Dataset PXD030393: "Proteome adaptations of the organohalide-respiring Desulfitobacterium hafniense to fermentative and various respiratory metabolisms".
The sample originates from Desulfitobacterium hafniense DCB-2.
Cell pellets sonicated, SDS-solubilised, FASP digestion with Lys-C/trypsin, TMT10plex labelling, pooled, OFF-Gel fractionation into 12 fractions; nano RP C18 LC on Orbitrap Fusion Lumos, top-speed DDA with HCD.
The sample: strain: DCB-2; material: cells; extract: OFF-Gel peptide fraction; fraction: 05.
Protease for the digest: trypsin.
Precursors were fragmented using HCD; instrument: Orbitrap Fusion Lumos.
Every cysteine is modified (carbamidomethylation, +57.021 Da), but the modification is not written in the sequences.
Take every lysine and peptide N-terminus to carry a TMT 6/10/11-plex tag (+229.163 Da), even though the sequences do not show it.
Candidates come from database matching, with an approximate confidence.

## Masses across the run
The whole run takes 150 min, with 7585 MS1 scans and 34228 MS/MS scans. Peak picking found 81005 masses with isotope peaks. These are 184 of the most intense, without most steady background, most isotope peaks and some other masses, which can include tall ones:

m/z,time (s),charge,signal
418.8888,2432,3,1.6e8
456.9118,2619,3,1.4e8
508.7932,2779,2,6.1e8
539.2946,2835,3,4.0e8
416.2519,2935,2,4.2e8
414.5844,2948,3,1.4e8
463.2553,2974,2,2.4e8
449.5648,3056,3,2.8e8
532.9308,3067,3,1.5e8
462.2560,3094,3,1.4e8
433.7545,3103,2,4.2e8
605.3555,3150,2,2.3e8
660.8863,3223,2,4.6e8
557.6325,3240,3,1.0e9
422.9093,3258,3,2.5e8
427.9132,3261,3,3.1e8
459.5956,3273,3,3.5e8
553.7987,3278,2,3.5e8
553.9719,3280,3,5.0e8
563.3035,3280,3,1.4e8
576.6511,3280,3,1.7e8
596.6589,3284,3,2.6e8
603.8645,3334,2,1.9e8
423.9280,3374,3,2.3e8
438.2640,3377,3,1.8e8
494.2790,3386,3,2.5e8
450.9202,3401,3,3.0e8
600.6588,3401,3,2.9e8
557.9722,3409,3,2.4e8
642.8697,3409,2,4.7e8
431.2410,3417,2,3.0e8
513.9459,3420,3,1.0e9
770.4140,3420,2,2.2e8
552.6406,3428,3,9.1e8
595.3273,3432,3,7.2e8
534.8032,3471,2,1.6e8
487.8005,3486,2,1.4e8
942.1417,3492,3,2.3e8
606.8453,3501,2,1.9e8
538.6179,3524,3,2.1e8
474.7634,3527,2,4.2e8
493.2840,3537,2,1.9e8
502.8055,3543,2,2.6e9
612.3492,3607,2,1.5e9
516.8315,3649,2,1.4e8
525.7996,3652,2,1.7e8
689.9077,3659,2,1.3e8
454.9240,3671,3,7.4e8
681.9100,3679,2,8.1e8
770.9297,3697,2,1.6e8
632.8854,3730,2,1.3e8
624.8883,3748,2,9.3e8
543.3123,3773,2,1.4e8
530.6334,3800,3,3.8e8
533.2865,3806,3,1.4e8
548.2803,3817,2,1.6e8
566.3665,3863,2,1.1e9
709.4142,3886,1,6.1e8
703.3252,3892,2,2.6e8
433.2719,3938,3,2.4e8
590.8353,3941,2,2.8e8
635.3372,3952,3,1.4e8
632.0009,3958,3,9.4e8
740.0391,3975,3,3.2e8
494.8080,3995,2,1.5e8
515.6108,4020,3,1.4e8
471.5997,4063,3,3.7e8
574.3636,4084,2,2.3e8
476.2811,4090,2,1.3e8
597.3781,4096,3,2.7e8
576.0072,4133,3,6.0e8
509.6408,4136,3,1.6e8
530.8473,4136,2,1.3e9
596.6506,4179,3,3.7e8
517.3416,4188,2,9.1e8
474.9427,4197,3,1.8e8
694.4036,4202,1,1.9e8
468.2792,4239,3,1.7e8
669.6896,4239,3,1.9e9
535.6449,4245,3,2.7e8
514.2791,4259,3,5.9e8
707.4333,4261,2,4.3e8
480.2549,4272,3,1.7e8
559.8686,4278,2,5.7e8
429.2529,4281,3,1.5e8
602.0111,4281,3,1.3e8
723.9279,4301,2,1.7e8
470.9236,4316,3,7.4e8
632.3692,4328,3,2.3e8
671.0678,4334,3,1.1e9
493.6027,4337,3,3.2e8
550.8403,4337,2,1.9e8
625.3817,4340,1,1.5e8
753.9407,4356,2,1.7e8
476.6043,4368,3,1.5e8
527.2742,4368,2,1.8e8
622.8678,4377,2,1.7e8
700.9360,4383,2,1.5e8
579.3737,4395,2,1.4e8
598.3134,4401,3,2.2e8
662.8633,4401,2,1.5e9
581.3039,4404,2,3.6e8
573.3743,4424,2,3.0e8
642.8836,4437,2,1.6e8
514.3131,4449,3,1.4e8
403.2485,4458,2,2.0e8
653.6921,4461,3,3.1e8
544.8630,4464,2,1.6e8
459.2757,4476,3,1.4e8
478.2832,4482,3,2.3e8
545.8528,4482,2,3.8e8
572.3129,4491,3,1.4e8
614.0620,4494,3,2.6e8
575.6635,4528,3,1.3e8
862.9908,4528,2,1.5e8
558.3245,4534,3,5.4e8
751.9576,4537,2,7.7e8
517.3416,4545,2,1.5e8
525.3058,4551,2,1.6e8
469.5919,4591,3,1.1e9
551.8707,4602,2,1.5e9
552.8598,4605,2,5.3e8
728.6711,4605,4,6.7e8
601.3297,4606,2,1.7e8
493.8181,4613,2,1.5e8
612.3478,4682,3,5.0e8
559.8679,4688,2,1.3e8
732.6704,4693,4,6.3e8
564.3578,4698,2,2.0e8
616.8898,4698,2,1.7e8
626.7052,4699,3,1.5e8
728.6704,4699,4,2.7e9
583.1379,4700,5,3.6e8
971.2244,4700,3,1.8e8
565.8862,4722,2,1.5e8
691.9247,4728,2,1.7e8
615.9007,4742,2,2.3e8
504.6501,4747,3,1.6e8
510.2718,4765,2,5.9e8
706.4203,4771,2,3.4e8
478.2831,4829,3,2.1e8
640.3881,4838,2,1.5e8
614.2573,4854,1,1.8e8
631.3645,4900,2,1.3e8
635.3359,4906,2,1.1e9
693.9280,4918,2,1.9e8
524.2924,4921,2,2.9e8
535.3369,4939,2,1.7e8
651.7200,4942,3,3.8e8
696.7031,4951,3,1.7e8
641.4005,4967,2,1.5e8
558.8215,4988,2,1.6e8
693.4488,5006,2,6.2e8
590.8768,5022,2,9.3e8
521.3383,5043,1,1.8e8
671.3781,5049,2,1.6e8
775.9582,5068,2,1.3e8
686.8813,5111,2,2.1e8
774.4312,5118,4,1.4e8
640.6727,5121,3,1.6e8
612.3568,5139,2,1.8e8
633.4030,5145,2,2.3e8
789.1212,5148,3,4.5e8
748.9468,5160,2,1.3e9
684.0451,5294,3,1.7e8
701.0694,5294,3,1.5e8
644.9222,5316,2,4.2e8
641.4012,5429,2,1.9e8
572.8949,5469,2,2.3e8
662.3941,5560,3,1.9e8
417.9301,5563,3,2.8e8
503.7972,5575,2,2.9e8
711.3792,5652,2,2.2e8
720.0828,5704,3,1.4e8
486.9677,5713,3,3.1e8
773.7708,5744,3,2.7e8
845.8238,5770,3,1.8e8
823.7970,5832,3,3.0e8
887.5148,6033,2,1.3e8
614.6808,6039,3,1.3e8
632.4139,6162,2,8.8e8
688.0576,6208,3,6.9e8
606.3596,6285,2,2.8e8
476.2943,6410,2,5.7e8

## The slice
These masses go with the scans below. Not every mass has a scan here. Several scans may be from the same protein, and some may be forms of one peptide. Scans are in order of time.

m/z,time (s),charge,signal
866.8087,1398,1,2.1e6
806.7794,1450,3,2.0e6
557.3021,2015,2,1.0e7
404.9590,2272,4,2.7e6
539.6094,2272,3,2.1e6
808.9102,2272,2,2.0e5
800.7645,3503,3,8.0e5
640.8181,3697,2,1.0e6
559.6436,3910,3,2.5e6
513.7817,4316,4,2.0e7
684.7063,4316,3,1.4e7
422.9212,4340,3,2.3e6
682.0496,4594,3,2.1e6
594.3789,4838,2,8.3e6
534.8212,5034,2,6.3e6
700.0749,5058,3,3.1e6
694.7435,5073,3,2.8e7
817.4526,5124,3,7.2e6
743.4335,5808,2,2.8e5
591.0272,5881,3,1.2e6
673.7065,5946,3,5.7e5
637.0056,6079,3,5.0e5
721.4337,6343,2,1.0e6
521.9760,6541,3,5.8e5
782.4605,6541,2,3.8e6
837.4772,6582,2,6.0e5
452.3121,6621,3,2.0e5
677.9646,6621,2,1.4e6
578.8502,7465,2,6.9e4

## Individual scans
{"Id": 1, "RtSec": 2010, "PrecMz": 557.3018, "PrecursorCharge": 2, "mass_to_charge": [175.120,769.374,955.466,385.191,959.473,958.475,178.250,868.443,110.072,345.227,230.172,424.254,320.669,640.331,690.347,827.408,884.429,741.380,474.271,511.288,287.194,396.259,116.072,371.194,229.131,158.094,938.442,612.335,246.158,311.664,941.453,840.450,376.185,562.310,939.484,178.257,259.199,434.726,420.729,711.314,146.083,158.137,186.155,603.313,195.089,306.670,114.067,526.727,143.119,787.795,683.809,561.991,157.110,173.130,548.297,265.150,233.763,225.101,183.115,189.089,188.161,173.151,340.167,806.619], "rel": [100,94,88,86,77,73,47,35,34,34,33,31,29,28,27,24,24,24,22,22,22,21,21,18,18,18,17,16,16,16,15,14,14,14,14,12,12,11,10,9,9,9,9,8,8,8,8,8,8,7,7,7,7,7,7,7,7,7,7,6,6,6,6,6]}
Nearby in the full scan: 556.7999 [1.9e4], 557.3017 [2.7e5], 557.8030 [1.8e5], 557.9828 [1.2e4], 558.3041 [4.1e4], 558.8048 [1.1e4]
Candidates:
1. GHSEEVAR | 99%
Annotated peaks: 175.120 is y1, 769.374 is b5, 385.191 is b5²⁺, 868.443 is b6, 110.072 is imm. H, 345.227 is y3, 230.172 is whole tag, 424.254 is b2, 320.669 is b4²⁺, 640.331 is b4, 690.347 is y6, 827.408 is y7, 741.380 is a5, 474.271 is y4, 511.288 is b3, 287.194 is b1, 396.259 is a2, 229.131 is y2-NH3, 158.094 is y1-NH3, 612.335 is a4, 246.158 is y2, 311.664 is b4-H2O²⁺, 840.450 is a6, 376.185 is b5-H2O²⁺, 939.484 is b7, 259.199 is a1, 434.726 is b6²⁺, 603.313 is y5, 157.110 is y1-H2O, 548.297 is prec-H2O²⁺, 225.101 is internal HS

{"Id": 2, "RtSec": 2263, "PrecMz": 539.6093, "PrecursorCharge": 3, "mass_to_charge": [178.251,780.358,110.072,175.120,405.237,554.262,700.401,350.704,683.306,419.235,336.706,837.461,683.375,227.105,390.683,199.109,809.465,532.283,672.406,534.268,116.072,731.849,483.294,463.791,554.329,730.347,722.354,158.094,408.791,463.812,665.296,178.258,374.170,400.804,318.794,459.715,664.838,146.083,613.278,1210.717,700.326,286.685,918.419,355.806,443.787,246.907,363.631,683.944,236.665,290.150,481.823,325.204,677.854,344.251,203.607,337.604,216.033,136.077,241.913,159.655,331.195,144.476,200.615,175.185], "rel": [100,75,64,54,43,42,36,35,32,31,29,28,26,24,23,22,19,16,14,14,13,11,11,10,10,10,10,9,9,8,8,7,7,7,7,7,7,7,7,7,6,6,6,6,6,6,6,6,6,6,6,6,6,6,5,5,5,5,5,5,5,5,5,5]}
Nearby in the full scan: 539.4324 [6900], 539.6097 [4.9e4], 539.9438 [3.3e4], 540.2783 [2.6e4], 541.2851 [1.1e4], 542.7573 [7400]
Candidates:
1. RNAEHPEYTDR | 99%
Annotated peaks: 780.358 is y6, 110.072 is imm. H, 175.120 is y1, 554.262 is y4, 700.401 is b4, 350.704 is b4²⁺, 683.306 is y5, 419.235 is b5²⁺, 837.461 is b5, 683.375 is b4-NH3, 227.105 is internal PE, 390.683 is y6²⁺, 199.109 is internal PE-CO, 809.465 is a5, 532.283 is b7²⁺, 672.406 is a4, 483.294 is b2-NH3, 554.329 is b3-NH3, 158.094 is y1-NH3, 665.296 is y5-H2O, 374.170 is y3-NH3, 290.150 is y2, 136.077 is imm. Y

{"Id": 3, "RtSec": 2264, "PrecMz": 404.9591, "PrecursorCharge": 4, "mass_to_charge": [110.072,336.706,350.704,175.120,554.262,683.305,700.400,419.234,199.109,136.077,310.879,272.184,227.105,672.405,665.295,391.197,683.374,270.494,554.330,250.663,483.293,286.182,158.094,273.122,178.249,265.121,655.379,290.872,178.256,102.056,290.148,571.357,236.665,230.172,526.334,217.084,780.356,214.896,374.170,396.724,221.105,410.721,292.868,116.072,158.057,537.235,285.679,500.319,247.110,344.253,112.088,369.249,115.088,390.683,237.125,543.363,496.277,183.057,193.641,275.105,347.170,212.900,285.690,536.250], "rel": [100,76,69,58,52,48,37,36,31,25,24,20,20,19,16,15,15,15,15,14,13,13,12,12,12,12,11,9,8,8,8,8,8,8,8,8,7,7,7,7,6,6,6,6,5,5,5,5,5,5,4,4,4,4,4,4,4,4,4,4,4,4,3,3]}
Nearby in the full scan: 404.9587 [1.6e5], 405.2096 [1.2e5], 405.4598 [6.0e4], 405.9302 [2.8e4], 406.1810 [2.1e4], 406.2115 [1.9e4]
The same neutral mass as scan 2, at another charge and at about the same time. The peaks in common include scan 2's b4²⁺, b5²⁺, y1, y2, y4, y5, y6 and y6²⁺.
Candidates:
1. RNAEHPEYTDR | 99%
Annotated peaks: 110.072 is imm. H, 350.704 is b4²⁺, 175.120 is y1, 554.262 is y4, 683.305 is y5, 700.400 is b4, 419.234 is b5²⁺, 199.109 is internal PE-CO, 136.077 is imm. Y, 227.105 is internal PE, 672.405 is a4, 665.295 is y5-H2O, 391.197 is y3, 683.374 is b4-NH3, 554.330 is b3-NH3, 250.663 is b2²⁺, 483.293 is b2-NH3, 286.182 is b3²⁺, 158.094 is y1-NH3, 273.122 is y2-NH3, 265.121 is internal YT, 102.056 is imm. E, 290.148 is y2, 571.357 is b3, 230.172 is whole tag, 217.084 is internal TD, 780.356 is y6, 374.170 is y3-NH3, 410.721 is b5-NH3²⁺, 537.235 is y4-NH3, 500.319 is b2, 247.110 is internal YT-H2O, 112.088 is imm. R-NH3, 390.683 is y6²⁺, 237.125 is internal YT-CO, 543.363 is a3, 193.641 is b1²⁺, 536.250 is y4-H2O

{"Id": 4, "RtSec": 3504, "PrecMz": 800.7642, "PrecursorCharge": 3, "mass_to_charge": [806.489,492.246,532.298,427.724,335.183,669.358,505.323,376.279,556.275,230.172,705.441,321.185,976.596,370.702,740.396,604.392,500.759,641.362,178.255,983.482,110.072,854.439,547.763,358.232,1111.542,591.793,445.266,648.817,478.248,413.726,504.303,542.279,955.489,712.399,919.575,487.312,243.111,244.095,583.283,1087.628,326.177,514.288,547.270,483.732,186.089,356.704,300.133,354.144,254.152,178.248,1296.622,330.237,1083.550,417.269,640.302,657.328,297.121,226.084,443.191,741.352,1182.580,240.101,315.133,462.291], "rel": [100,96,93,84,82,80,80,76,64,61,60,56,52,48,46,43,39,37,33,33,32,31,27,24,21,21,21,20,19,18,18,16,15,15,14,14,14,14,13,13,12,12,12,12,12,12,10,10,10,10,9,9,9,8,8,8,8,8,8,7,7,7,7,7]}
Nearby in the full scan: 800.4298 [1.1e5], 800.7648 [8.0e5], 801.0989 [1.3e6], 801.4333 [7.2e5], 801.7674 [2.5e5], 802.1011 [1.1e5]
Candidates:
1. QSSHANEQANQGITTVEK | 99%
Annotated peaks: 806.489 is y5, 492.246 is b7²⁺, 532.298 is b3, 427.724 is b6²⁺, 335.183 is b4²⁺, 669.358 is b4, 505.323 is y2, 376.279 is y1, 556.275 is b8²⁺, 230.172 is whole tag, 705.441 is y4, 976.596 is y7, 370.702 is b5²⁺, 740.396 is b5, 604.392 is y3, 641.362 is a4, 983.482 is b7, 110.072 is imm. H, 854.439 is b6, 547.763 is b8-NH3²⁺, 358.232 is b1, 1111.542 is b8, 591.793 is b9²⁺, 445.266 is b2, 648.817 is b10²⁺, 504.303 is a3, 955.489 is a7, 712.399 is a5, 919.575 is y6, 487.312 is y2-H2O, 243.111 is internal NQ, 244.095 is internal NE, 583.283 is b9-NH3²⁺, 1087.628 is y8-NH3, 326.177 is b4-H2O²⁺, 514.288 is b3-H2O, 547.270 is b8-H2O²⁺, 483.732 is b7-NH3²⁺, 186.089 is internal AN, 300.133 is internal NQG, 1296.622 is b10, 330.237 is a1, 1083.550 is a8, 417.269 is a2, 640.302 is b10-NH3²⁺, 297.121 is internal ANE-H2O, 226.084 is internal NE-H2O, 443.191 is internal ANEQ, 741.352 is b12²⁺, 1182.580 is b9, 315.133 is internal ANE

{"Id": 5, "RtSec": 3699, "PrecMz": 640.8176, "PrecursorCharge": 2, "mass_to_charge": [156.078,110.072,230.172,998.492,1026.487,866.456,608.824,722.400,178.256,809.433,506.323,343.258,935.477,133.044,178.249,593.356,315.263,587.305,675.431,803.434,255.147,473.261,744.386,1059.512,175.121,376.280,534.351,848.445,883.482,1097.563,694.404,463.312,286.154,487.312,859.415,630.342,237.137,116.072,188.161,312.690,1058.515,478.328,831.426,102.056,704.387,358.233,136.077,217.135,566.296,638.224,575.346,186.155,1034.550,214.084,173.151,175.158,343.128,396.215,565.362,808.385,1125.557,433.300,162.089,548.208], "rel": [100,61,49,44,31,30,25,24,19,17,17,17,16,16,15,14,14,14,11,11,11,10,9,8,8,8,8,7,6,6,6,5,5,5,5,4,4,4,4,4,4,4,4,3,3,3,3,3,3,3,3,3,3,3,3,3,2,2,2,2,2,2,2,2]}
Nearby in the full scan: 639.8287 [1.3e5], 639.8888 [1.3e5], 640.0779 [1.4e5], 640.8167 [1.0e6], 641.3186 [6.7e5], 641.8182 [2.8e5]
Candidates:
1. IYSESGCVH | 99%
Annotated peaks: 156.078 is y1, 110.072 is imm. H, 230.172 is whole tag, 998.492 is a7, 1026.487 is b7, 866.456 is b6, 722.400 is b4, 809.433 is b5, 506.323 is b2, 343.258 is b1, 133.044 is imm. C(cam), 593.356 is b3, 315.263 is a1, 255.147 is y2, 848.445 is b6-H2O, 1097.563 is a8, 694.404 is a4, 237.137 is y2-H2O, 478.328 is a2, 102.056 is imm. E, 704.387 is b4-H2O, 136.077 is imm. Y, 575.346 is b3-H2O, 565.362 is a3, 1125.557 is b8

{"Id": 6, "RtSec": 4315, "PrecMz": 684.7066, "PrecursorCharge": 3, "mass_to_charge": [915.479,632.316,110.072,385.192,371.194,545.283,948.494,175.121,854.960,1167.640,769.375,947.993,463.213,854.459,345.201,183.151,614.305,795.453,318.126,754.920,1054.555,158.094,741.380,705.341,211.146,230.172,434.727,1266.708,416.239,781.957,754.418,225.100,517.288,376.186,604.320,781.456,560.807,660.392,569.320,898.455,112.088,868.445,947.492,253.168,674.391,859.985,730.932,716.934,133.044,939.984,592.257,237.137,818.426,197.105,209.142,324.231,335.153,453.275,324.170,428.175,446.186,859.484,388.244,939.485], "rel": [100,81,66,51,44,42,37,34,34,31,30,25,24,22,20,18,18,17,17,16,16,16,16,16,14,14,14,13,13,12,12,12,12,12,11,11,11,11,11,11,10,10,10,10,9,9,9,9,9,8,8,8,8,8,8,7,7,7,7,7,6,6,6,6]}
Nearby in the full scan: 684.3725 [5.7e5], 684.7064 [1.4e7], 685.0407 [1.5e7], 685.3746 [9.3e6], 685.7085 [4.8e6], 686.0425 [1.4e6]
Candidates:
1. DAESHVLRPILEQCR | 99%
Annotated peaks: 915.479 is y7, 632.316 is b4, 110.072 is imm. H, 385.192 is b5²⁺, 371.194 is internal LEQ, 545.283 is b3, 175.121 is y1, 854.960 is y14²⁺ M+1, 1167.640 is y9-NH3, 769.375 is b5, 463.213 is y3, 854.459 is y14²⁺, 345.201 is b1, 183.151 is internal PI-CO, 614.305 is b4-H2O, 795.453 is b12²⁺, 318.126 is y2-NH3, 754.920 is y12²⁺ M+1, 1054.555 is y8-NH3, 158.094 is y1-NH3, 741.380 is a5, 705.341 is y5, 211.146 is internal PI, 230.172 is whole tag, 434.727 is b6²⁺, 1266.708 is y10-NH3, 416.239 is b2, 754.418 is y12²⁺, 225.100 is internal SH, 517.288 is a3, 376.186 is b5-H2O²⁺, 604.320 is a4, 560.807 is b8-NH3²⁺, 569.320 is b8²⁺, 898.455 is y7-NH3, 112.088 is imm. R-NH3, 868.445 is b6, 674.391 is b10²⁺, 859.985 is b13²⁺ M+1, 730.932 is b11²⁺, 133.044 is imm. C(cam), 592.257 is y4, 237.137 is internal HV, 818.426 is y6, 197.105 is internal SH-CO, 209.142 is internal HV-CO, 324.231 is internal PIL, 335.153 is y2, 453.275 is internal PILE, 324.170 is internal SHV, 446.186 is y3-NH3, 859.484 is b13²⁺, 388.244 is a2

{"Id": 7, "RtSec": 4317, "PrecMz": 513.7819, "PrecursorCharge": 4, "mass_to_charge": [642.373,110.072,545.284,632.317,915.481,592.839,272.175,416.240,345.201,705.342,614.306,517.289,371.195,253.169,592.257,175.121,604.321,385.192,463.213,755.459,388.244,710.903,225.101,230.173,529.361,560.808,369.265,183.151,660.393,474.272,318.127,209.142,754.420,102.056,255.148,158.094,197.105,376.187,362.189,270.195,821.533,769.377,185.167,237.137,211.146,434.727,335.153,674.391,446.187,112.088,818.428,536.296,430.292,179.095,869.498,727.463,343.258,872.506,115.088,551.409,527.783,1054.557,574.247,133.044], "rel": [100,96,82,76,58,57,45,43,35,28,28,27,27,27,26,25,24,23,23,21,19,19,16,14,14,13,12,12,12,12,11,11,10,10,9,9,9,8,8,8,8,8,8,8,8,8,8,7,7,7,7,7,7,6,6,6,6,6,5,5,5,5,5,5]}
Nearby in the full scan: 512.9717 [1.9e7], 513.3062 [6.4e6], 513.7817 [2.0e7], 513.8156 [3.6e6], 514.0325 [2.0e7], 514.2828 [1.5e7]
The same neutral mass as scan 6, at another charge and at about the same time. Recurring here: scan 6's y1, y2, y3, y4, y5, y6, y7 and y12²⁺.
Candidates:
1. DAESHVLRPILEQCR | 99%
Annotated peaks: 642.373 is y10²⁺, 110.072 is imm. H, 545.284 is b3, 632.317 is b4, 915.481 is y7, 592.839 is y9²⁺, 416.240 is b2, 345.201 is b1, 705.342 is y5, 614.306 is b4-H2O, 517.289 is a3, 371.195 is internal LEQ, 592.257 is y4, 175.121 is y1, 604.321 is a4, 385.192 is b5²⁺, 463.213 is y3, 388.244 is a2, 710.903 is y11²⁺, 225.101 is internal SH, 230.173 is whole tag, 560.808 is b8-NH3²⁺, 369.265 is internal VLR, 183.151 is internal PI-CO, 474.272 is y11³⁺, 318.127 is y2-NH3, 209.142 is internal HV-CO, 754.420 is y12²⁺, 102.056 is imm. E, 158.094 is y1-NH3, 197.105 is internal SH-CO, 376.187 is b5-H2O²⁺, 270.195 is internal LR, 769.377 is b5, 237.137 is internal HV, 211.146 is internal PI, 434.727 is b6²⁺, 335.153 is y2, 674.391 is b10²⁺, 446.187 is y3-NH3, 112.088 is imm. R-NH3, 818.428 is y6, 536.296 is y8²⁺, 527.783 is y8-NH3²⁺, 1054.557 is y8-NH3, 574.247 is y4-H2O, 133.044 is imm. C(cam)

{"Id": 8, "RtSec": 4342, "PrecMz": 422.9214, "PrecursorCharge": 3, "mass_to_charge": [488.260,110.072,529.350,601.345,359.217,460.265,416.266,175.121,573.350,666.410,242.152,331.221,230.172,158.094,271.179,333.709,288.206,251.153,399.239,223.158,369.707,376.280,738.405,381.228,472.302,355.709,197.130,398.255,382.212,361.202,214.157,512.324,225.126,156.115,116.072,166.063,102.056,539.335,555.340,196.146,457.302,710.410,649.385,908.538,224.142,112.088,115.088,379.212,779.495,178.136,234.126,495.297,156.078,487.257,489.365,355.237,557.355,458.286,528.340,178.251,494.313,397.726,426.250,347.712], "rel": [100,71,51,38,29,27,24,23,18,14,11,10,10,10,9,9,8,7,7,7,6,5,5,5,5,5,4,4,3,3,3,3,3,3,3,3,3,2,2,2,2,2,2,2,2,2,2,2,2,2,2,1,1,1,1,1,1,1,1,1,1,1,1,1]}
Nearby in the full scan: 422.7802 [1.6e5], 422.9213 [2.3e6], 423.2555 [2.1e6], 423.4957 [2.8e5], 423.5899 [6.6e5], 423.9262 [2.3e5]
Candidates:
1. EEIHLQLR | 99%
Annotated peaks: 488.260 is b2, 110.072 is imm. H, 529.350 is y4, 601.345 is b3, 359.217 is b1, 460.265 is a2, 416.266 is y3, 175.121 is y1, 573.350 is a3, 666.410 is y5, 242.152 is internal LQ, 331.221 is a1, 230.172 is whole tag, 158.094 is y1-NH3, 271.179 is y2-NH3, 333.709 is y5²⁺, 288.206 is y2, 251.153 is internal IH, 399.239 is y3-NH3, 223.158 is internal IH-CO, 369.707 is b4²⁺, 738.405 is b4, 398.255 is y3-H2O, 214.157 is internal LQ-CO, 512.324 is y4-NH3, 102.056 is imm. E, 710.410 is a4, 649.385 is y5-NH3, 908.538 is y7, 112.088 is imm. R-NH3, 379.212 is internal HLQ, 779.495 is y6, 355.237 is internal LQL, 426.250 is b5²⁺

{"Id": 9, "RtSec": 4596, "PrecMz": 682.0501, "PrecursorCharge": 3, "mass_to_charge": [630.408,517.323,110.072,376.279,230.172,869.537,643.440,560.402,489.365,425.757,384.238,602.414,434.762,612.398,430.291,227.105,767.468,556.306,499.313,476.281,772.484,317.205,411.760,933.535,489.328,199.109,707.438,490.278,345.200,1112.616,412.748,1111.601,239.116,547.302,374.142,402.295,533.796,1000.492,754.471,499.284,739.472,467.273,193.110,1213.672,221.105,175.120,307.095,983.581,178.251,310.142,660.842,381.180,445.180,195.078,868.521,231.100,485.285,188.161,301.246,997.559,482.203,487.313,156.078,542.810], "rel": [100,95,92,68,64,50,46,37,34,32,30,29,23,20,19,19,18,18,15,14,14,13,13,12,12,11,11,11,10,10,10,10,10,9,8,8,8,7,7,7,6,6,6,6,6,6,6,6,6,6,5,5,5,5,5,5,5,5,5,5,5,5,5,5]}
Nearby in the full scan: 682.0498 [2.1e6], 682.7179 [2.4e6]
Candidates:
1. SLSIHTENPEM(+15.99)AIK | 99%
Annotated peaks: 630.408 is b4, 517.323 is b3, 110.072 is imm. H, 376.279 is y1, 230.172 is whole tag, 869.537 is y6-CH4SO, 643.440 is y4-CH4SO, 560.402 is y3, 489.365 is y2, 425.757 is b6-H2O²⁺, 384.238 is b5²⁺, 602.414 is a4, 434.762 is b6²⁺, 612.398 is b4-H2O, 430.291 is b2, 227.105 is internal PE, 767.468 is b5, 556.306 is b8²⁺, 499.313 is b3-H2O, 772.484 is y5-CH4SO, 317.205 is b1, 933.535 is y6, 489.328 is a3, 199.109 is internal PE-CO, 707.438 is y4, 490.278 is b7-H2O²⁺, 1111.601 is b8, 239.116 is internal HT, 547.302 is b8-H2O²⁺, 374.142 is internal PEM(+15.99), 402.295 is a2, 499.284 is b7²⁺, 739.472 is a5, 467.273 is y6²⁺, 1213.672 is y9-CH4SO, 221.105 is internal HT-H2O, 983.581 is y7-CH4SO, 660.842 is b10-NH3²⁺, 445.180 is internal PEM(+15.99)A, 868.521 is b6, 231.100 is internal TE, 997.559 is b7, 482.203 is internal HTEN

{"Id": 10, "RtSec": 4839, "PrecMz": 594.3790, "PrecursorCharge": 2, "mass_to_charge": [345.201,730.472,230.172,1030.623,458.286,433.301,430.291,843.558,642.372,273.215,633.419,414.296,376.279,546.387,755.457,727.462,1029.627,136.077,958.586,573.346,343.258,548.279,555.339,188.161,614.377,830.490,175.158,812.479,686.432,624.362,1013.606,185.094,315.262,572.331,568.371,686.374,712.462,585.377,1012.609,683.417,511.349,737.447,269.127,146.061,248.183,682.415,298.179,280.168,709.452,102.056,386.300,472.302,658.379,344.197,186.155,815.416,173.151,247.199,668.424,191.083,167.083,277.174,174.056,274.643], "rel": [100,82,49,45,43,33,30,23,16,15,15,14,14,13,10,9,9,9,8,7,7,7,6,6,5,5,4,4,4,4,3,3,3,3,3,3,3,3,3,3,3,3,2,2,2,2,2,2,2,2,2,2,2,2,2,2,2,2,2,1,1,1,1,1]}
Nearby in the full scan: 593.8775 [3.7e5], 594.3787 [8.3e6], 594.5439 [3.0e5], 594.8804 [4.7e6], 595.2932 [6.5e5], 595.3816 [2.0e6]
Candidates:
1. DLPSIGK | 99%
Annotated peaks: 345.201 is b1, 730.472 is y5, 230.172 is whole tag, 458.286 is b2, 433.301 is y2, 430.291 is a2, 843.558 is y6, 642.372 is b4, 633.419 is y4, 376.279 is y1, 546.387 is y3, 755.457 is b5, 727.462 is a5, 555.339 is b3, 614.377 is a4, 812.479 is b6, 624.362 is b4-H2O, 185.094 is internal PS, 712.462 is y5-H2O, 585.377 is prec-H2O²⁺, 737.447 is b5-H2O, 298.179 is internal LPS, 280.168 is internal LPS-H2O, 167.083 is internal PS-H2O

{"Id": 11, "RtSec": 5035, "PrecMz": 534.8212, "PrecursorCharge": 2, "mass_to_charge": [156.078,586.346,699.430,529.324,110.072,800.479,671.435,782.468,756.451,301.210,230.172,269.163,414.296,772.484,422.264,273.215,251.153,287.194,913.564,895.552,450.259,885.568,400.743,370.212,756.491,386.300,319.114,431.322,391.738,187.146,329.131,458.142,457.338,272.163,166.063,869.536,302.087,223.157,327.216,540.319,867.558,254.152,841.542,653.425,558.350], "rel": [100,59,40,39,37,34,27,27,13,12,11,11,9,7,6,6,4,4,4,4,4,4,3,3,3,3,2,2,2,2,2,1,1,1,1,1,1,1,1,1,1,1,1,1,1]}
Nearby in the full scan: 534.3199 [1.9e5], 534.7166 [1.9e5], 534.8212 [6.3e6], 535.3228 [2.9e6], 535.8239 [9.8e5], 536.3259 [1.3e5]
Candidates:
1. ALDGITLH | 99%
Annotated peaks: 156.078 is y1, 586.346 is b4, 699.430 is b5, 529.324 is b3, 110.072 is imm. H, 800.479 is b6, 671.435 is a5, 782.468 is b6-H2O, 301.210 is b1, 230.172 is whole tag, 269.163 is y2, 414.296 is b2, 772.484 is a6, 273.215 is a1, 251.153 is y2-H2O, 913.564 is b7, 895.552 is b7-H2O, 885.568 is a7, 370.212 is y3, 386.300 is a2, 272.163 is internal GIT, 540.319 is y5, 254.152 is internal GIT-H2O, 558.350 is a4

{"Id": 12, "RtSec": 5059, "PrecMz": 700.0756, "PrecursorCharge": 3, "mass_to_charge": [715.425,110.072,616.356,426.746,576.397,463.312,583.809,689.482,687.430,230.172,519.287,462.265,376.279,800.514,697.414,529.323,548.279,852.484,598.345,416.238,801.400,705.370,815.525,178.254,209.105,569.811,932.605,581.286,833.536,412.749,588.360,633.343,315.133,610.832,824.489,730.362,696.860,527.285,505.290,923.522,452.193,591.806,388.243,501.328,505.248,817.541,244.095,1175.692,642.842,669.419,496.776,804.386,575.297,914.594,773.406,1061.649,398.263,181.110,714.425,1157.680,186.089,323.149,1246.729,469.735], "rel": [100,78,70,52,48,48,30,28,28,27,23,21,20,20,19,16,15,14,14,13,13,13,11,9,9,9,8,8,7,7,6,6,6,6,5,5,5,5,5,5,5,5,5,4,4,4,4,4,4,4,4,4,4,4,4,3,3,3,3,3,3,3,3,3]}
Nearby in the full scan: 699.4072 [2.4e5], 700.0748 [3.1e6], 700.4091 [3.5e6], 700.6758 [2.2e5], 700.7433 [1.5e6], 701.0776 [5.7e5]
Candidates: unidentified

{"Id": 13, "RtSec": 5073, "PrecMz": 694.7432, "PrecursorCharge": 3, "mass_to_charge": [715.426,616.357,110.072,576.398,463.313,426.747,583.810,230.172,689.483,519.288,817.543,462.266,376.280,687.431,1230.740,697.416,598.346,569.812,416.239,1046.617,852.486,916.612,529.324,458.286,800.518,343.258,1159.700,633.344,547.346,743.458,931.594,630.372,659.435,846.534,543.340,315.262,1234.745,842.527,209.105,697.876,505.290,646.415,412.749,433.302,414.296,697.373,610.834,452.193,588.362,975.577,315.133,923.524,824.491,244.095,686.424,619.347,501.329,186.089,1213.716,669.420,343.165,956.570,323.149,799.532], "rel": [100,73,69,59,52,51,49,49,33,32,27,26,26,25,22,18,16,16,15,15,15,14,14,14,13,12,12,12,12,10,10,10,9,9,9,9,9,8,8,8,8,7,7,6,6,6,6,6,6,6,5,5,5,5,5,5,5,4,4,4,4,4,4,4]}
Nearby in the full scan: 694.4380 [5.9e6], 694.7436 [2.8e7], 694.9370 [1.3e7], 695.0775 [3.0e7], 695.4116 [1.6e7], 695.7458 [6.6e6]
Candidates:
1. GEISVHANEVQILSK | 99%
Annotated peaks: 715.426 is b5, 616.357 is b4, 110.072 is imm. H, 576.398 is y3, 463.313 is y2, 426.747 is b6²⁺, 583.810 is b9²⁺, 230.172 is whole tag, 689.483 is y4, 519.288 is b8²⁺, 817.543 is y5, 462.266 is b7²⁺, 376.280 is y1, 687.431 is a5, 1230.740 is y9, 697.416 is b5-H2O, 598.346 is b4-H2O, 416.239 is b2, 852.486 is b6, 916.612 is y6, 529.324 is b3, 800.518 is y5-NH3, 1159.700 is y8, 633.344 is b10²⁺, 209.105 is internal HA, 697.876 is b11²⁺ M+1, 697.373 is b11²⁺, 452.193 is internal HANE, 588.362 is a4, 315.133 is internal ANE, 923.524 is b7, 824.491 is a6, 244.095 is internal NE, 501.329 is a3, 186.089 is internal AN, 1213.716 is y9-NH3, 343.165 is internal NEV, 323.149 is internal HAN, 799.532 is y5-H2O

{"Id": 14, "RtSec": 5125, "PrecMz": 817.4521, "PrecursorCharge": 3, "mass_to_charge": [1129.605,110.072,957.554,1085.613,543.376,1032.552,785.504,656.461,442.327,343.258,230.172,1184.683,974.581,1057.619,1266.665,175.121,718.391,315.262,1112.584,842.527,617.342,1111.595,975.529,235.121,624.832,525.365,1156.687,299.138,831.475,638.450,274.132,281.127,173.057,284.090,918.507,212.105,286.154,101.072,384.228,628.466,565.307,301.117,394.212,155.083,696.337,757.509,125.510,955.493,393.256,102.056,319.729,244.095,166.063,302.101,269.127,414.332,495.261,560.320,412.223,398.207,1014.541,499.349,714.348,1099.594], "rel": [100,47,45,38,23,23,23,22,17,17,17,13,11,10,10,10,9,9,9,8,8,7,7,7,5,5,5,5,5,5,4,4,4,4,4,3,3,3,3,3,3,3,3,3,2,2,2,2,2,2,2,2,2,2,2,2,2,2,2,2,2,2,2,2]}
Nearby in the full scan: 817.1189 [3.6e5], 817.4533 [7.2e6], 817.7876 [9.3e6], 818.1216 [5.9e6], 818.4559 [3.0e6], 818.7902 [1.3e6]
Candidates:
1. IVTLEGDQVHPGGSLTGGSLQR | 99%
Annotated peaks: 1129.605 is y12, 110.072 is imm. H, 957.554 is b7, 1085.613 is b8, 543.376 is b3, 1032.552 is y11, 785.504 is b5, 656.461 is b4, 442.327 is b2, 343.258 is b1, 230.172 is whole tag, 1184.683 is b9, 1057.619 is a8, 1266.665 is y13, 175.121 is y1, 718.391 is y7, 315.262 is a1, 1112.584 is y12-NH3, 842.527 is b6, 617.342 is y6, 1111.595 is y12-H2O, 975.529 is y10, 235.121 is internal HP, 624.832 is y13-H2O²⁺, 525.365 is b3-H2O, 1156.687 is a9, 299.138 is internal PGGS, 831.475 is y8, 638.450 is b4-H2O, 173.057 is internal GD, 284.090 is internal EGD-H2O, 918.507 is y9, 212.105 is internal PGG, 286.154 is y2-NH3, 101.072 is imm. Q, 628.466 is a4, 565.307 is y12²⁺, 301.117 is internal GDQ, 155.083 is internal PG, 757.509 is a5, 102.056 is imm. E, 244.095 is internal DQ, 302.101 is internal EGD, 414.332 is a2, 560.320 is y5, 412.223 is internal PGGSL, 1014.541 is y11-H2O

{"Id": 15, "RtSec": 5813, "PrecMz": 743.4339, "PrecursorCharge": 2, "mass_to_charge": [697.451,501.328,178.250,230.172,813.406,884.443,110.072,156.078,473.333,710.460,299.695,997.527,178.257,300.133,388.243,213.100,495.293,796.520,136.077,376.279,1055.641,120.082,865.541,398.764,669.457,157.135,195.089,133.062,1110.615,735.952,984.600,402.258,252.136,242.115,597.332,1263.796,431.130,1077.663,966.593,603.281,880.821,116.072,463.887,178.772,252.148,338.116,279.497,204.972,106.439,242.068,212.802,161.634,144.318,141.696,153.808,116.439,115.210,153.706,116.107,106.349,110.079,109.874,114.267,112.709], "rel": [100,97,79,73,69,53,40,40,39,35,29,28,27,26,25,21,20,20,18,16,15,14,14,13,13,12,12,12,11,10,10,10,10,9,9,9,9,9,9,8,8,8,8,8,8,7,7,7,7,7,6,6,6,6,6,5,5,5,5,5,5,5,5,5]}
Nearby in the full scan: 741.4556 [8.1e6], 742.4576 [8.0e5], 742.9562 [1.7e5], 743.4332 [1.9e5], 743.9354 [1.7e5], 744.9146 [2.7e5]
Candidates:
1. TGIPVVSTAIQGN | 99%
Annotated peaks: 697.451 is b5, 501.328 is b3, 230.172 is whole tag, 473.333 is a3, 300.133 is y3-H2O, 388.243 is b2, 796.520 is b6, 1055.641 is b9, 865.541 is b7-H2O, 669.457 is a5, 133.062 is y1, 984.600 is b8, 966.593 is b8-H2O

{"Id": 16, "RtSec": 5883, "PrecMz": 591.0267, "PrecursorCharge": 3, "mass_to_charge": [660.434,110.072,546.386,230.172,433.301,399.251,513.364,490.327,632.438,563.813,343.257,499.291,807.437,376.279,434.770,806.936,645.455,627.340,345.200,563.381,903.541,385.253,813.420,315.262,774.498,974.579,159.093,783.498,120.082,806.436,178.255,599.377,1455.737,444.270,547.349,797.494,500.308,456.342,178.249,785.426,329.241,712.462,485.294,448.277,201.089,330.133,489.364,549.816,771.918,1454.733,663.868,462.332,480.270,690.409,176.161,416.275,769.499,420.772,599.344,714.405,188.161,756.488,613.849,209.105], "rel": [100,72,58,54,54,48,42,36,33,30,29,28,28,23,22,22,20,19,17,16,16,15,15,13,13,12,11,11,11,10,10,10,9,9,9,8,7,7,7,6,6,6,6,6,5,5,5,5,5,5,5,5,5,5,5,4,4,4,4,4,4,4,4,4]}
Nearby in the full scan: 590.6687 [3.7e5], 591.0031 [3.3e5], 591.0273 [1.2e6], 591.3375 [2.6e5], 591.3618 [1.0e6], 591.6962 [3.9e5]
Candidates:
1. LLGFHAEEVLGK | 99%
Annotated peaks: 660.434 is b4, 110.072 is imm. H, 546.386 is y3, 230.172 is whole tag, 433.301 is y2, 399.251 is b5²⁺, 513.364 is b3, 632.438 is a4, 563.813 is b8²⁺, 343.257 is b1, 499.291 is b7²⁺, 376.279 is y1, 434.770 is b6²⁺, 645.455 is y4, 903.541 is y6, 315.262 is a1, 774.498 is y5, 974.579 is y7, 120.082 is imm. F, 797.494 is b5, 456.342 is b2, 201.089 is internal AE, 330.133 is internal AEE, 416.275 is y2-NH3, 769.499 is a5, 756.488 is y5-H2O, 209.105 is internal HA

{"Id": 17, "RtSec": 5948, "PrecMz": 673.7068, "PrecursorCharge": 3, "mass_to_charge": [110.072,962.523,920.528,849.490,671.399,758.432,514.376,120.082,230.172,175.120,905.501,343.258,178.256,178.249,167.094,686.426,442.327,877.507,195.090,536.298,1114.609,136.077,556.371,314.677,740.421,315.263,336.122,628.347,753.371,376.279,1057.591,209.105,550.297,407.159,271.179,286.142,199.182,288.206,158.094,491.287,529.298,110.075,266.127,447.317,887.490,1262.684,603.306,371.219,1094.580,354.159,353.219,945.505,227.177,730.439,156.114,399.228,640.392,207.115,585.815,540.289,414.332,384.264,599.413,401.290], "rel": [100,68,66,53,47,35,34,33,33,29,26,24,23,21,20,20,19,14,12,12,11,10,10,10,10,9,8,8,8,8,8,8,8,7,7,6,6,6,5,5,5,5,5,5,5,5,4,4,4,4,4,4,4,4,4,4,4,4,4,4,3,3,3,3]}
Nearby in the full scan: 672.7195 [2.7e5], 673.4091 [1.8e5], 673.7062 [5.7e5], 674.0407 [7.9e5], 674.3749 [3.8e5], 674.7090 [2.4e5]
Candidates:
1. LVNDSFGHAYGDLLIR | 99%
Annotated peaks: 110.072 is imm. H, 962.523 is b7, 920.528 is y8, 849.490 is y7, 671.399 is b4, 758.432 is b5, 514.376 is y4, 120.082 is imm. F, 230.172 is whole tag, 175.120 is y1, 905.501 is b6, 343.258 is b1, 167.094 is internal GH-CO, 686.426 is y6, 442.327 is b2, 877.507 is a6, 195.090 is internal GH, 1114.609 is y10, 136.077 is imm. Y, 556.371 is b3, 740.421 is b5-H2O, 315.263 is a1, 336.122 is internal YGD, 753.371 is b12²⁺, 1057.591 is y9, 209.105 is internal HA, 550.297 is b8²⁺, 407.159 is internal DSFG, 271.179 is y2-NH3, 286.142 is internal GDL, 199.182 is internal LL-CO, 288.206 is y2, 158.094 is y1-NH3, 529.298 is y9²⁺, 266.127 is internal GHA, 887.490 is b6-H2O, 945.505 is b7-NH3, 227.177 is internal LL, 730.439 is a5, 399.228 is internal GDLL, 585.815 is b9²⁺, 414.332 is a2, 384.264 is y3-NH3, 401.290 is y3

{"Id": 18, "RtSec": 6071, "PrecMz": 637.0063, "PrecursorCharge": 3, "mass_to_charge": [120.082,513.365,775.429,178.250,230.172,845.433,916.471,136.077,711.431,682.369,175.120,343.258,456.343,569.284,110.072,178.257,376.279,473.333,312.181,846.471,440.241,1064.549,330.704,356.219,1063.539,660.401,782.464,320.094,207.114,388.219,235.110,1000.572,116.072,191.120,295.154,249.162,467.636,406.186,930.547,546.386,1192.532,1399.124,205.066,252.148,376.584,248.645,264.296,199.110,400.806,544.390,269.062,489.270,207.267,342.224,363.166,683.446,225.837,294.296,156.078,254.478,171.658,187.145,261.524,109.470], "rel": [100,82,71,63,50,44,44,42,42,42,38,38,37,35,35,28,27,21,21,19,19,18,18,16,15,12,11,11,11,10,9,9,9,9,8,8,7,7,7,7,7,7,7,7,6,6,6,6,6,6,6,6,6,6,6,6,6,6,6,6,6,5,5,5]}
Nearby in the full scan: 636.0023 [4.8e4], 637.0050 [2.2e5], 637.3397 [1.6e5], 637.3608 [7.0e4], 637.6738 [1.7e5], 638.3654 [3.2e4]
Candidates:
1. LIGM(+15.99)DAFAYLEQHR | 99%
Annotated peaks: 120.082 is imm. F, 513.365 is b3, 775.429 is b5, 230.172 is whole tag, 845.433 is y6, 916.471 is y7, 136.077 is imm. Y, 711.431 is b5-CH4SO, 682.369 is y5, 175.120 is y1, 343.258 is b1, 456.343 is b2, 569.284 is y4, 110.072 is imm. H, 312.181 is y2, 846.471 is b6, 440.241 is y3, 1064.549 is y8 M+1, 1063.539 is y8, 660.401 is b4, 782.464 is b6-CH4SO, 320.094 is internal GM(+15.99)D, 207.114 is internal AY-CO, 235.110 is internal AY, 1000.572 is b8-CH4SO, 295.154 is y2-NH3, 205.066 is internal GM(+15.99)

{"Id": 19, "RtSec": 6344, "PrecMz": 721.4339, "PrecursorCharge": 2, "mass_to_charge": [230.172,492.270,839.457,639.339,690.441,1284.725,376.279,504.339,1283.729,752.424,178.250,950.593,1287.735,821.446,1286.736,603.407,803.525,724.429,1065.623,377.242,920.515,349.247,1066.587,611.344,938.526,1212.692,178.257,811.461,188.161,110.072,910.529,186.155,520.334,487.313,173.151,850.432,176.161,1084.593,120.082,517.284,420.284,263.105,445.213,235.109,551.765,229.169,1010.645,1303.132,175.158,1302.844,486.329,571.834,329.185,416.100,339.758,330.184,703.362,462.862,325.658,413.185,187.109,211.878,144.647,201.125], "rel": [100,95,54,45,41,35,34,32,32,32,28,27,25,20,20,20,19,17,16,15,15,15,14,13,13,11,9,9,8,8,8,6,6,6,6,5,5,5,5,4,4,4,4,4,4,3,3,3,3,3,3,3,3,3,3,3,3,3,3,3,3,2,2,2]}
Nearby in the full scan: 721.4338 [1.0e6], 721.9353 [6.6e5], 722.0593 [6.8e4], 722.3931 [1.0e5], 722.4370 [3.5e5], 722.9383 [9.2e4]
Candidates:
1. FDFLSVQK | 99%
Annotated peaks: 230.172 is whole tag, 492.270 is b2, 839.457 is b5, 639.339 is b3, 690.441 is y4, 376.279 is y1, 504.339 is y2, 752.424 is b4, 950.593 is y6, 821.446 is b5-H2O, 603.407 is y3, 803.525 is y5, 724.429 is a4, 1065.623 is y7, 377.242 is b1, 920.515 is b6-H2O, 349.247 is a1, 1066.587 is b7, 611.344 is a3, 938.526 is b6, 811.461 is a5, 910.529 is a6, 487.313 is y2-NH3, 120.082 is imm. F, 263.105 is internal DF, 235.109 is internal DF-CO, 486.329 is y2-H2O, 187.109 is internal SV, 201.125 is internal LS

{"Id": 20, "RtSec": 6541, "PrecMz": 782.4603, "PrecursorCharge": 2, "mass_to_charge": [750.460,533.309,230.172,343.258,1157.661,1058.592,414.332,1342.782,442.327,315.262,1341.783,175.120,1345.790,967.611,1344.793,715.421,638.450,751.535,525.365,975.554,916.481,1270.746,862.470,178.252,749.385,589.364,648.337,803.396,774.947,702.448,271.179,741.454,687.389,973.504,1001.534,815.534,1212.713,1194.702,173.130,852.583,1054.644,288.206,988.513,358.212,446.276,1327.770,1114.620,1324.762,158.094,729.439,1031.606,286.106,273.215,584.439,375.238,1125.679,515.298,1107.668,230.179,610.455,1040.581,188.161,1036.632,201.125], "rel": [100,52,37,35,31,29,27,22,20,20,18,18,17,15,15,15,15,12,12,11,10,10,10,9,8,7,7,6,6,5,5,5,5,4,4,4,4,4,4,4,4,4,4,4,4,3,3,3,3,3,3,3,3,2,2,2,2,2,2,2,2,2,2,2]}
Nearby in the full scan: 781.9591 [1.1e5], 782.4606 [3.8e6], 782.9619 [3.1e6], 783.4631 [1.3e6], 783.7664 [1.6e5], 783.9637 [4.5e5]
Candidates:
1. LVM(+15.99)LLTDSASIR | 99%
Annotated peaks: 750.460 is prec-CH4SO²⁺, 533.309 is y5, 230.172 is whole tag, 343.258 is b1, 1157.661 is y11-CH4SO, 1058.592 is y10-CH4SO, 414.332 is a2, 442.327 is b2, 315.262 is a1, 175.120 is y1, 967.611 is b7-CH4SO, 638.450 is b4-CH4SO, 751.535 is b5-CH4SO, 525.365 is b3-CH4SO, 975.554 is y9, 862.470 is y8, 749.385 is y7, 589.364 is b3, 648.337 is y6, 702.448 is b4, 271.179 is y2-NH3, 815.534 is b5, 1212.713 is b10-CH4SO, 852.583 is b6-CH4SO, 1054.644 is b8-CH4SO, 288.206 is y2, 358.212 is y3-NH3, 446.276 is y4, 158.094 is y1-NH3, 1031.606 is b7, 375.238 is y3, 1125.679 is b9-CH4SO, 515.298 is y5-H2O

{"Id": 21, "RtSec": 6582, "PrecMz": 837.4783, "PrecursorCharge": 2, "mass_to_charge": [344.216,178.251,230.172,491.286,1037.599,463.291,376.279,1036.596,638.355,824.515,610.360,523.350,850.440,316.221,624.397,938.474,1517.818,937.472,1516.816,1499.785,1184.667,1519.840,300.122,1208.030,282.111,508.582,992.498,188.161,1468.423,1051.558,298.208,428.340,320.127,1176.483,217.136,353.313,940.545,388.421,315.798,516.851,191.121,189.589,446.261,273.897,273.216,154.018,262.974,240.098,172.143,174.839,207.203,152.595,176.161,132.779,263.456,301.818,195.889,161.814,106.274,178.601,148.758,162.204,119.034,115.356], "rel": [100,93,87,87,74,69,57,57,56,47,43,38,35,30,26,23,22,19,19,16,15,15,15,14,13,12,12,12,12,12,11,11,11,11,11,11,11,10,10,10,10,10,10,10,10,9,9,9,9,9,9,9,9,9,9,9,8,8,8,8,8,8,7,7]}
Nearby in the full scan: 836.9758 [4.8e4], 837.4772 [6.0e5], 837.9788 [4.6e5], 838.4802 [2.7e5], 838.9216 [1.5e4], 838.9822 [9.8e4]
Candidates:
1. NFFPDSLTFK | 99%
Annotated peaks: 344.216 is b1, 230.172 is whole tag, 491.286 is b2, 463.291 is a2, 376.279 is y1, 1036.596 is y7, 638.355 is b3, 824.515 is y5, 610.360 is a3, 523.350 is y2, 850.440 is b5, 316.221 is a1, 624.397 is y3, 938.474 is b6 M+1, 937.472 is b6, 300.122 is internal PDS, 282.111 is internal PDS-H2O

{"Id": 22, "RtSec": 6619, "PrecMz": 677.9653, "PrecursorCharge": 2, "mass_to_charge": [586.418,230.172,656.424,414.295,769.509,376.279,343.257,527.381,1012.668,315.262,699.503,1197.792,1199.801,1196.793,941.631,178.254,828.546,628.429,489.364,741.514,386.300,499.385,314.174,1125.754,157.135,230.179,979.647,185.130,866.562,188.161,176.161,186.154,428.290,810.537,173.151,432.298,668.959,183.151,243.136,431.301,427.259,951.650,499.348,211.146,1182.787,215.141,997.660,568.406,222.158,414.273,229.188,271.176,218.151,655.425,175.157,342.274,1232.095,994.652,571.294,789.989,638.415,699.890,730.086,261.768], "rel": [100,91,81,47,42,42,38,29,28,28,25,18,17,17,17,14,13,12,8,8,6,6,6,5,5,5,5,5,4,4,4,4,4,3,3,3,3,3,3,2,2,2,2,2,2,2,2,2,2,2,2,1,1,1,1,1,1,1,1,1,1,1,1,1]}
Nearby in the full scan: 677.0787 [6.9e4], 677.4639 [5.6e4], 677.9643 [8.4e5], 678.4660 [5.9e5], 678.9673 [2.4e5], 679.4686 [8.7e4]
Candidates:
1. IALELPLK | 99%
Annotated peaks: 586.418 is y3, 230.172 is whole tag, 656.424 is b4, 414.295 is b2, 769.509 is b5, 376.279 is y1, 343.257 is b1, 527.381 is b3, 1012.668 is y7, 315.262 is a1, 699.503 is y4, 941.631 is y6, 828.546 is y5, 628.429 is a4, 489.364 is y2, 741.514 is a5, 386.300 is a2, 499.385 is a3, 314.174 is internal ALE, 157.135 is internal AL-CO, 979.647 is b7, 185.130 is internal AL, 866.562 is b6, 810.537 is y5-H2O, 668.959 is prec-H2O²⁺, 183.151 is internal LP-CO, 243.136 is internal LE, 427.259 is internal ALEL, 951.650 is a7, 211.146 is internal LP, 215.141 is internal LE-CO, 568.406 is y3-H2O, 994.652 is y7-H2O, 638.415 is b4-H2O

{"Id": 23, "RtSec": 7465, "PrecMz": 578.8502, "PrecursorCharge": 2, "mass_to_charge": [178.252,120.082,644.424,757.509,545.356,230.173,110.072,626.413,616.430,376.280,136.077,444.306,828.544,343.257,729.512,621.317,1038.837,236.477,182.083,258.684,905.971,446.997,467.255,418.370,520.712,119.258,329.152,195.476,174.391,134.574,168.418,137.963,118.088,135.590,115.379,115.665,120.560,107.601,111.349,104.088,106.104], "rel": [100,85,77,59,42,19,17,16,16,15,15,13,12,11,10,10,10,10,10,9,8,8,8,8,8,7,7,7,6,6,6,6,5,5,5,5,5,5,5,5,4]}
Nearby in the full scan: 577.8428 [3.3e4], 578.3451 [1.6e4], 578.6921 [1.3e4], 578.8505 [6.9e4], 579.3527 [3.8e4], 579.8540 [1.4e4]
Candidates:
1. LTTVLAFY | 99%
Annotated peaks: 120.082 is imm. F, 644.424 is b4, 757.509 is b5, 545.356 is b3, 230.173 is whole tag, 626.413 is b4-H2O, 616.430 is a4, 136.077 is imm. Y, 444.306 is b2, 828.544 is b6, 343.257 is b1, 729.512 is a5, 182.083 is y1, 329.152 is y2

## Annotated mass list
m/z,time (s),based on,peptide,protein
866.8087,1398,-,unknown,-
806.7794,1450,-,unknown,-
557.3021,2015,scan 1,GHSEEVAR,Band 7 protein (B8FWW4)
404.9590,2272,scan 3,RNAEHPEYTDR,lysS
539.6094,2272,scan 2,RNAEHPEYTDR,lysS
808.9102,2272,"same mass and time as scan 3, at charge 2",RNAEHPEYTDR,lysS
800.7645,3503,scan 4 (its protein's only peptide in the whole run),QSSHANEQANQGITTVEK,Methyl-accepting chemotaxis sensory transducer (B8FUV0) (rests on one peptide)
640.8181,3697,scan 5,IYSESGCVH,Diguanylate cyclase and metal dependent phosphohydrolase (B8FST4)
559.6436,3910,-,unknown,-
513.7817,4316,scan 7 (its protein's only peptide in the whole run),DAESHVLRPILEQCR,Ribosomal protein L7AE family protein (B8G1W0) (rests on one peptide)
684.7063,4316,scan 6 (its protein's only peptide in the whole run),DAESHVLRPILEQCR,Ribosomal protein L7AE family protein (B8G1W0) (rests on one peptide)
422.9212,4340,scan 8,EEIHLQLR,rqcH
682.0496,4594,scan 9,SLSIHTENPEM(+15.99)AIK,Acetaldehyde dehydrogenase (Acetylating) (B8G0F0)
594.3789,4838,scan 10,DLPSIGK,Periplasmic binding protein (B8G1N7)
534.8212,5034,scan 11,ALDGITLH,rqcH
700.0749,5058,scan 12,unknown,-
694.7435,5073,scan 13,GEISVHANEVQILSK,lysS
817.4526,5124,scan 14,IVTLEGDQVHPGGSLTGGSLQR,smc
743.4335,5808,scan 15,TGIPVVSTAIQGN,Periplasmic binding protein (B8G1N7)
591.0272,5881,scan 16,LLGFHAEEVLGK,"PAS modulated sigma54 specific transcriptional regulator, Fis family (B8FXH0)"
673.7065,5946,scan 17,LVNDSFGHAYGDLLIR,Diguanylate cyclase and metal dependent phosphohydrolase (B8FST4)
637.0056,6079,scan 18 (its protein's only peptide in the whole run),LIGM(+15.99)DAFAYLEQHR,Methyltransferase (B8FRT6) (rests on one peptide)
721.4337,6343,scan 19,FDFLSVQK,smc
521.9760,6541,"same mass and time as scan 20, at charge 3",LVM(+15.99)LLTDSASIR,lysS
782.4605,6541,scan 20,LVM(+15.99)LLTDSASIR,lysS
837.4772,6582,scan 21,NFFPDSLTFK,"PAS modulated sigma54 specific transcriptional regulator, Fis family (B8FXH0)"
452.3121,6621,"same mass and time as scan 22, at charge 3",IALELPLK,lysS
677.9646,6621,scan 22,IALELPLK,lysS
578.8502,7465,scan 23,LTTVLAFY,Acetaldehyde dehydrogenase (Acetylating) (B8G0F0)

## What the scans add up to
- Scans 2, 3, 13, 20 and 22: 4 peptides of Lysine--tRNA ligase (lysS, B8FZE8). These scans cover residues 116-130, 220-227, 384-394 and 463-474 of its 488 residues.
- Scans 5 and 17: 2 peptides of Diguanylate cyclase and metal dependent phosphohydrolase (Dhaf_2264, B8FST4). These scans cover residues 416-431 and 711-719 of its 719 residues.
- Scans 8 and 11: 2 peptides of Rqc2 homolog RqcH (rqcH, B8FSE3). These scans cover residues 2-9 and 33-40 of its 652 residues.
- Scans 9 and 23: 2 peptides of Acetaldehyde dehydrogenase (Acetylating) (Dhaf_4892, B8G0F0). These scans cover residues 343-350 and 374-387 of its 495 residues.
- Scans 10 and 15: 2 peptides of Periplasmic binding protein (Dhaf_0343, B8G1N7). These scans cover residues 107-113 and 150-162 of its 373 residues.
- Scans 14 and 19: 2 peptides of Chromosome partition protein Smc (smc, B8FRR8). These scans cover residues 657-678 and 1011-1018 of its 1198 residues.
- Scans 16 and 21: 2 peptides of PAS modulated sigma54 specific transcriptional regulator, Fis family (Dhaf_2866, B8FXH0). These scans cover residues 173-184 and 188-197 of its 703 residues.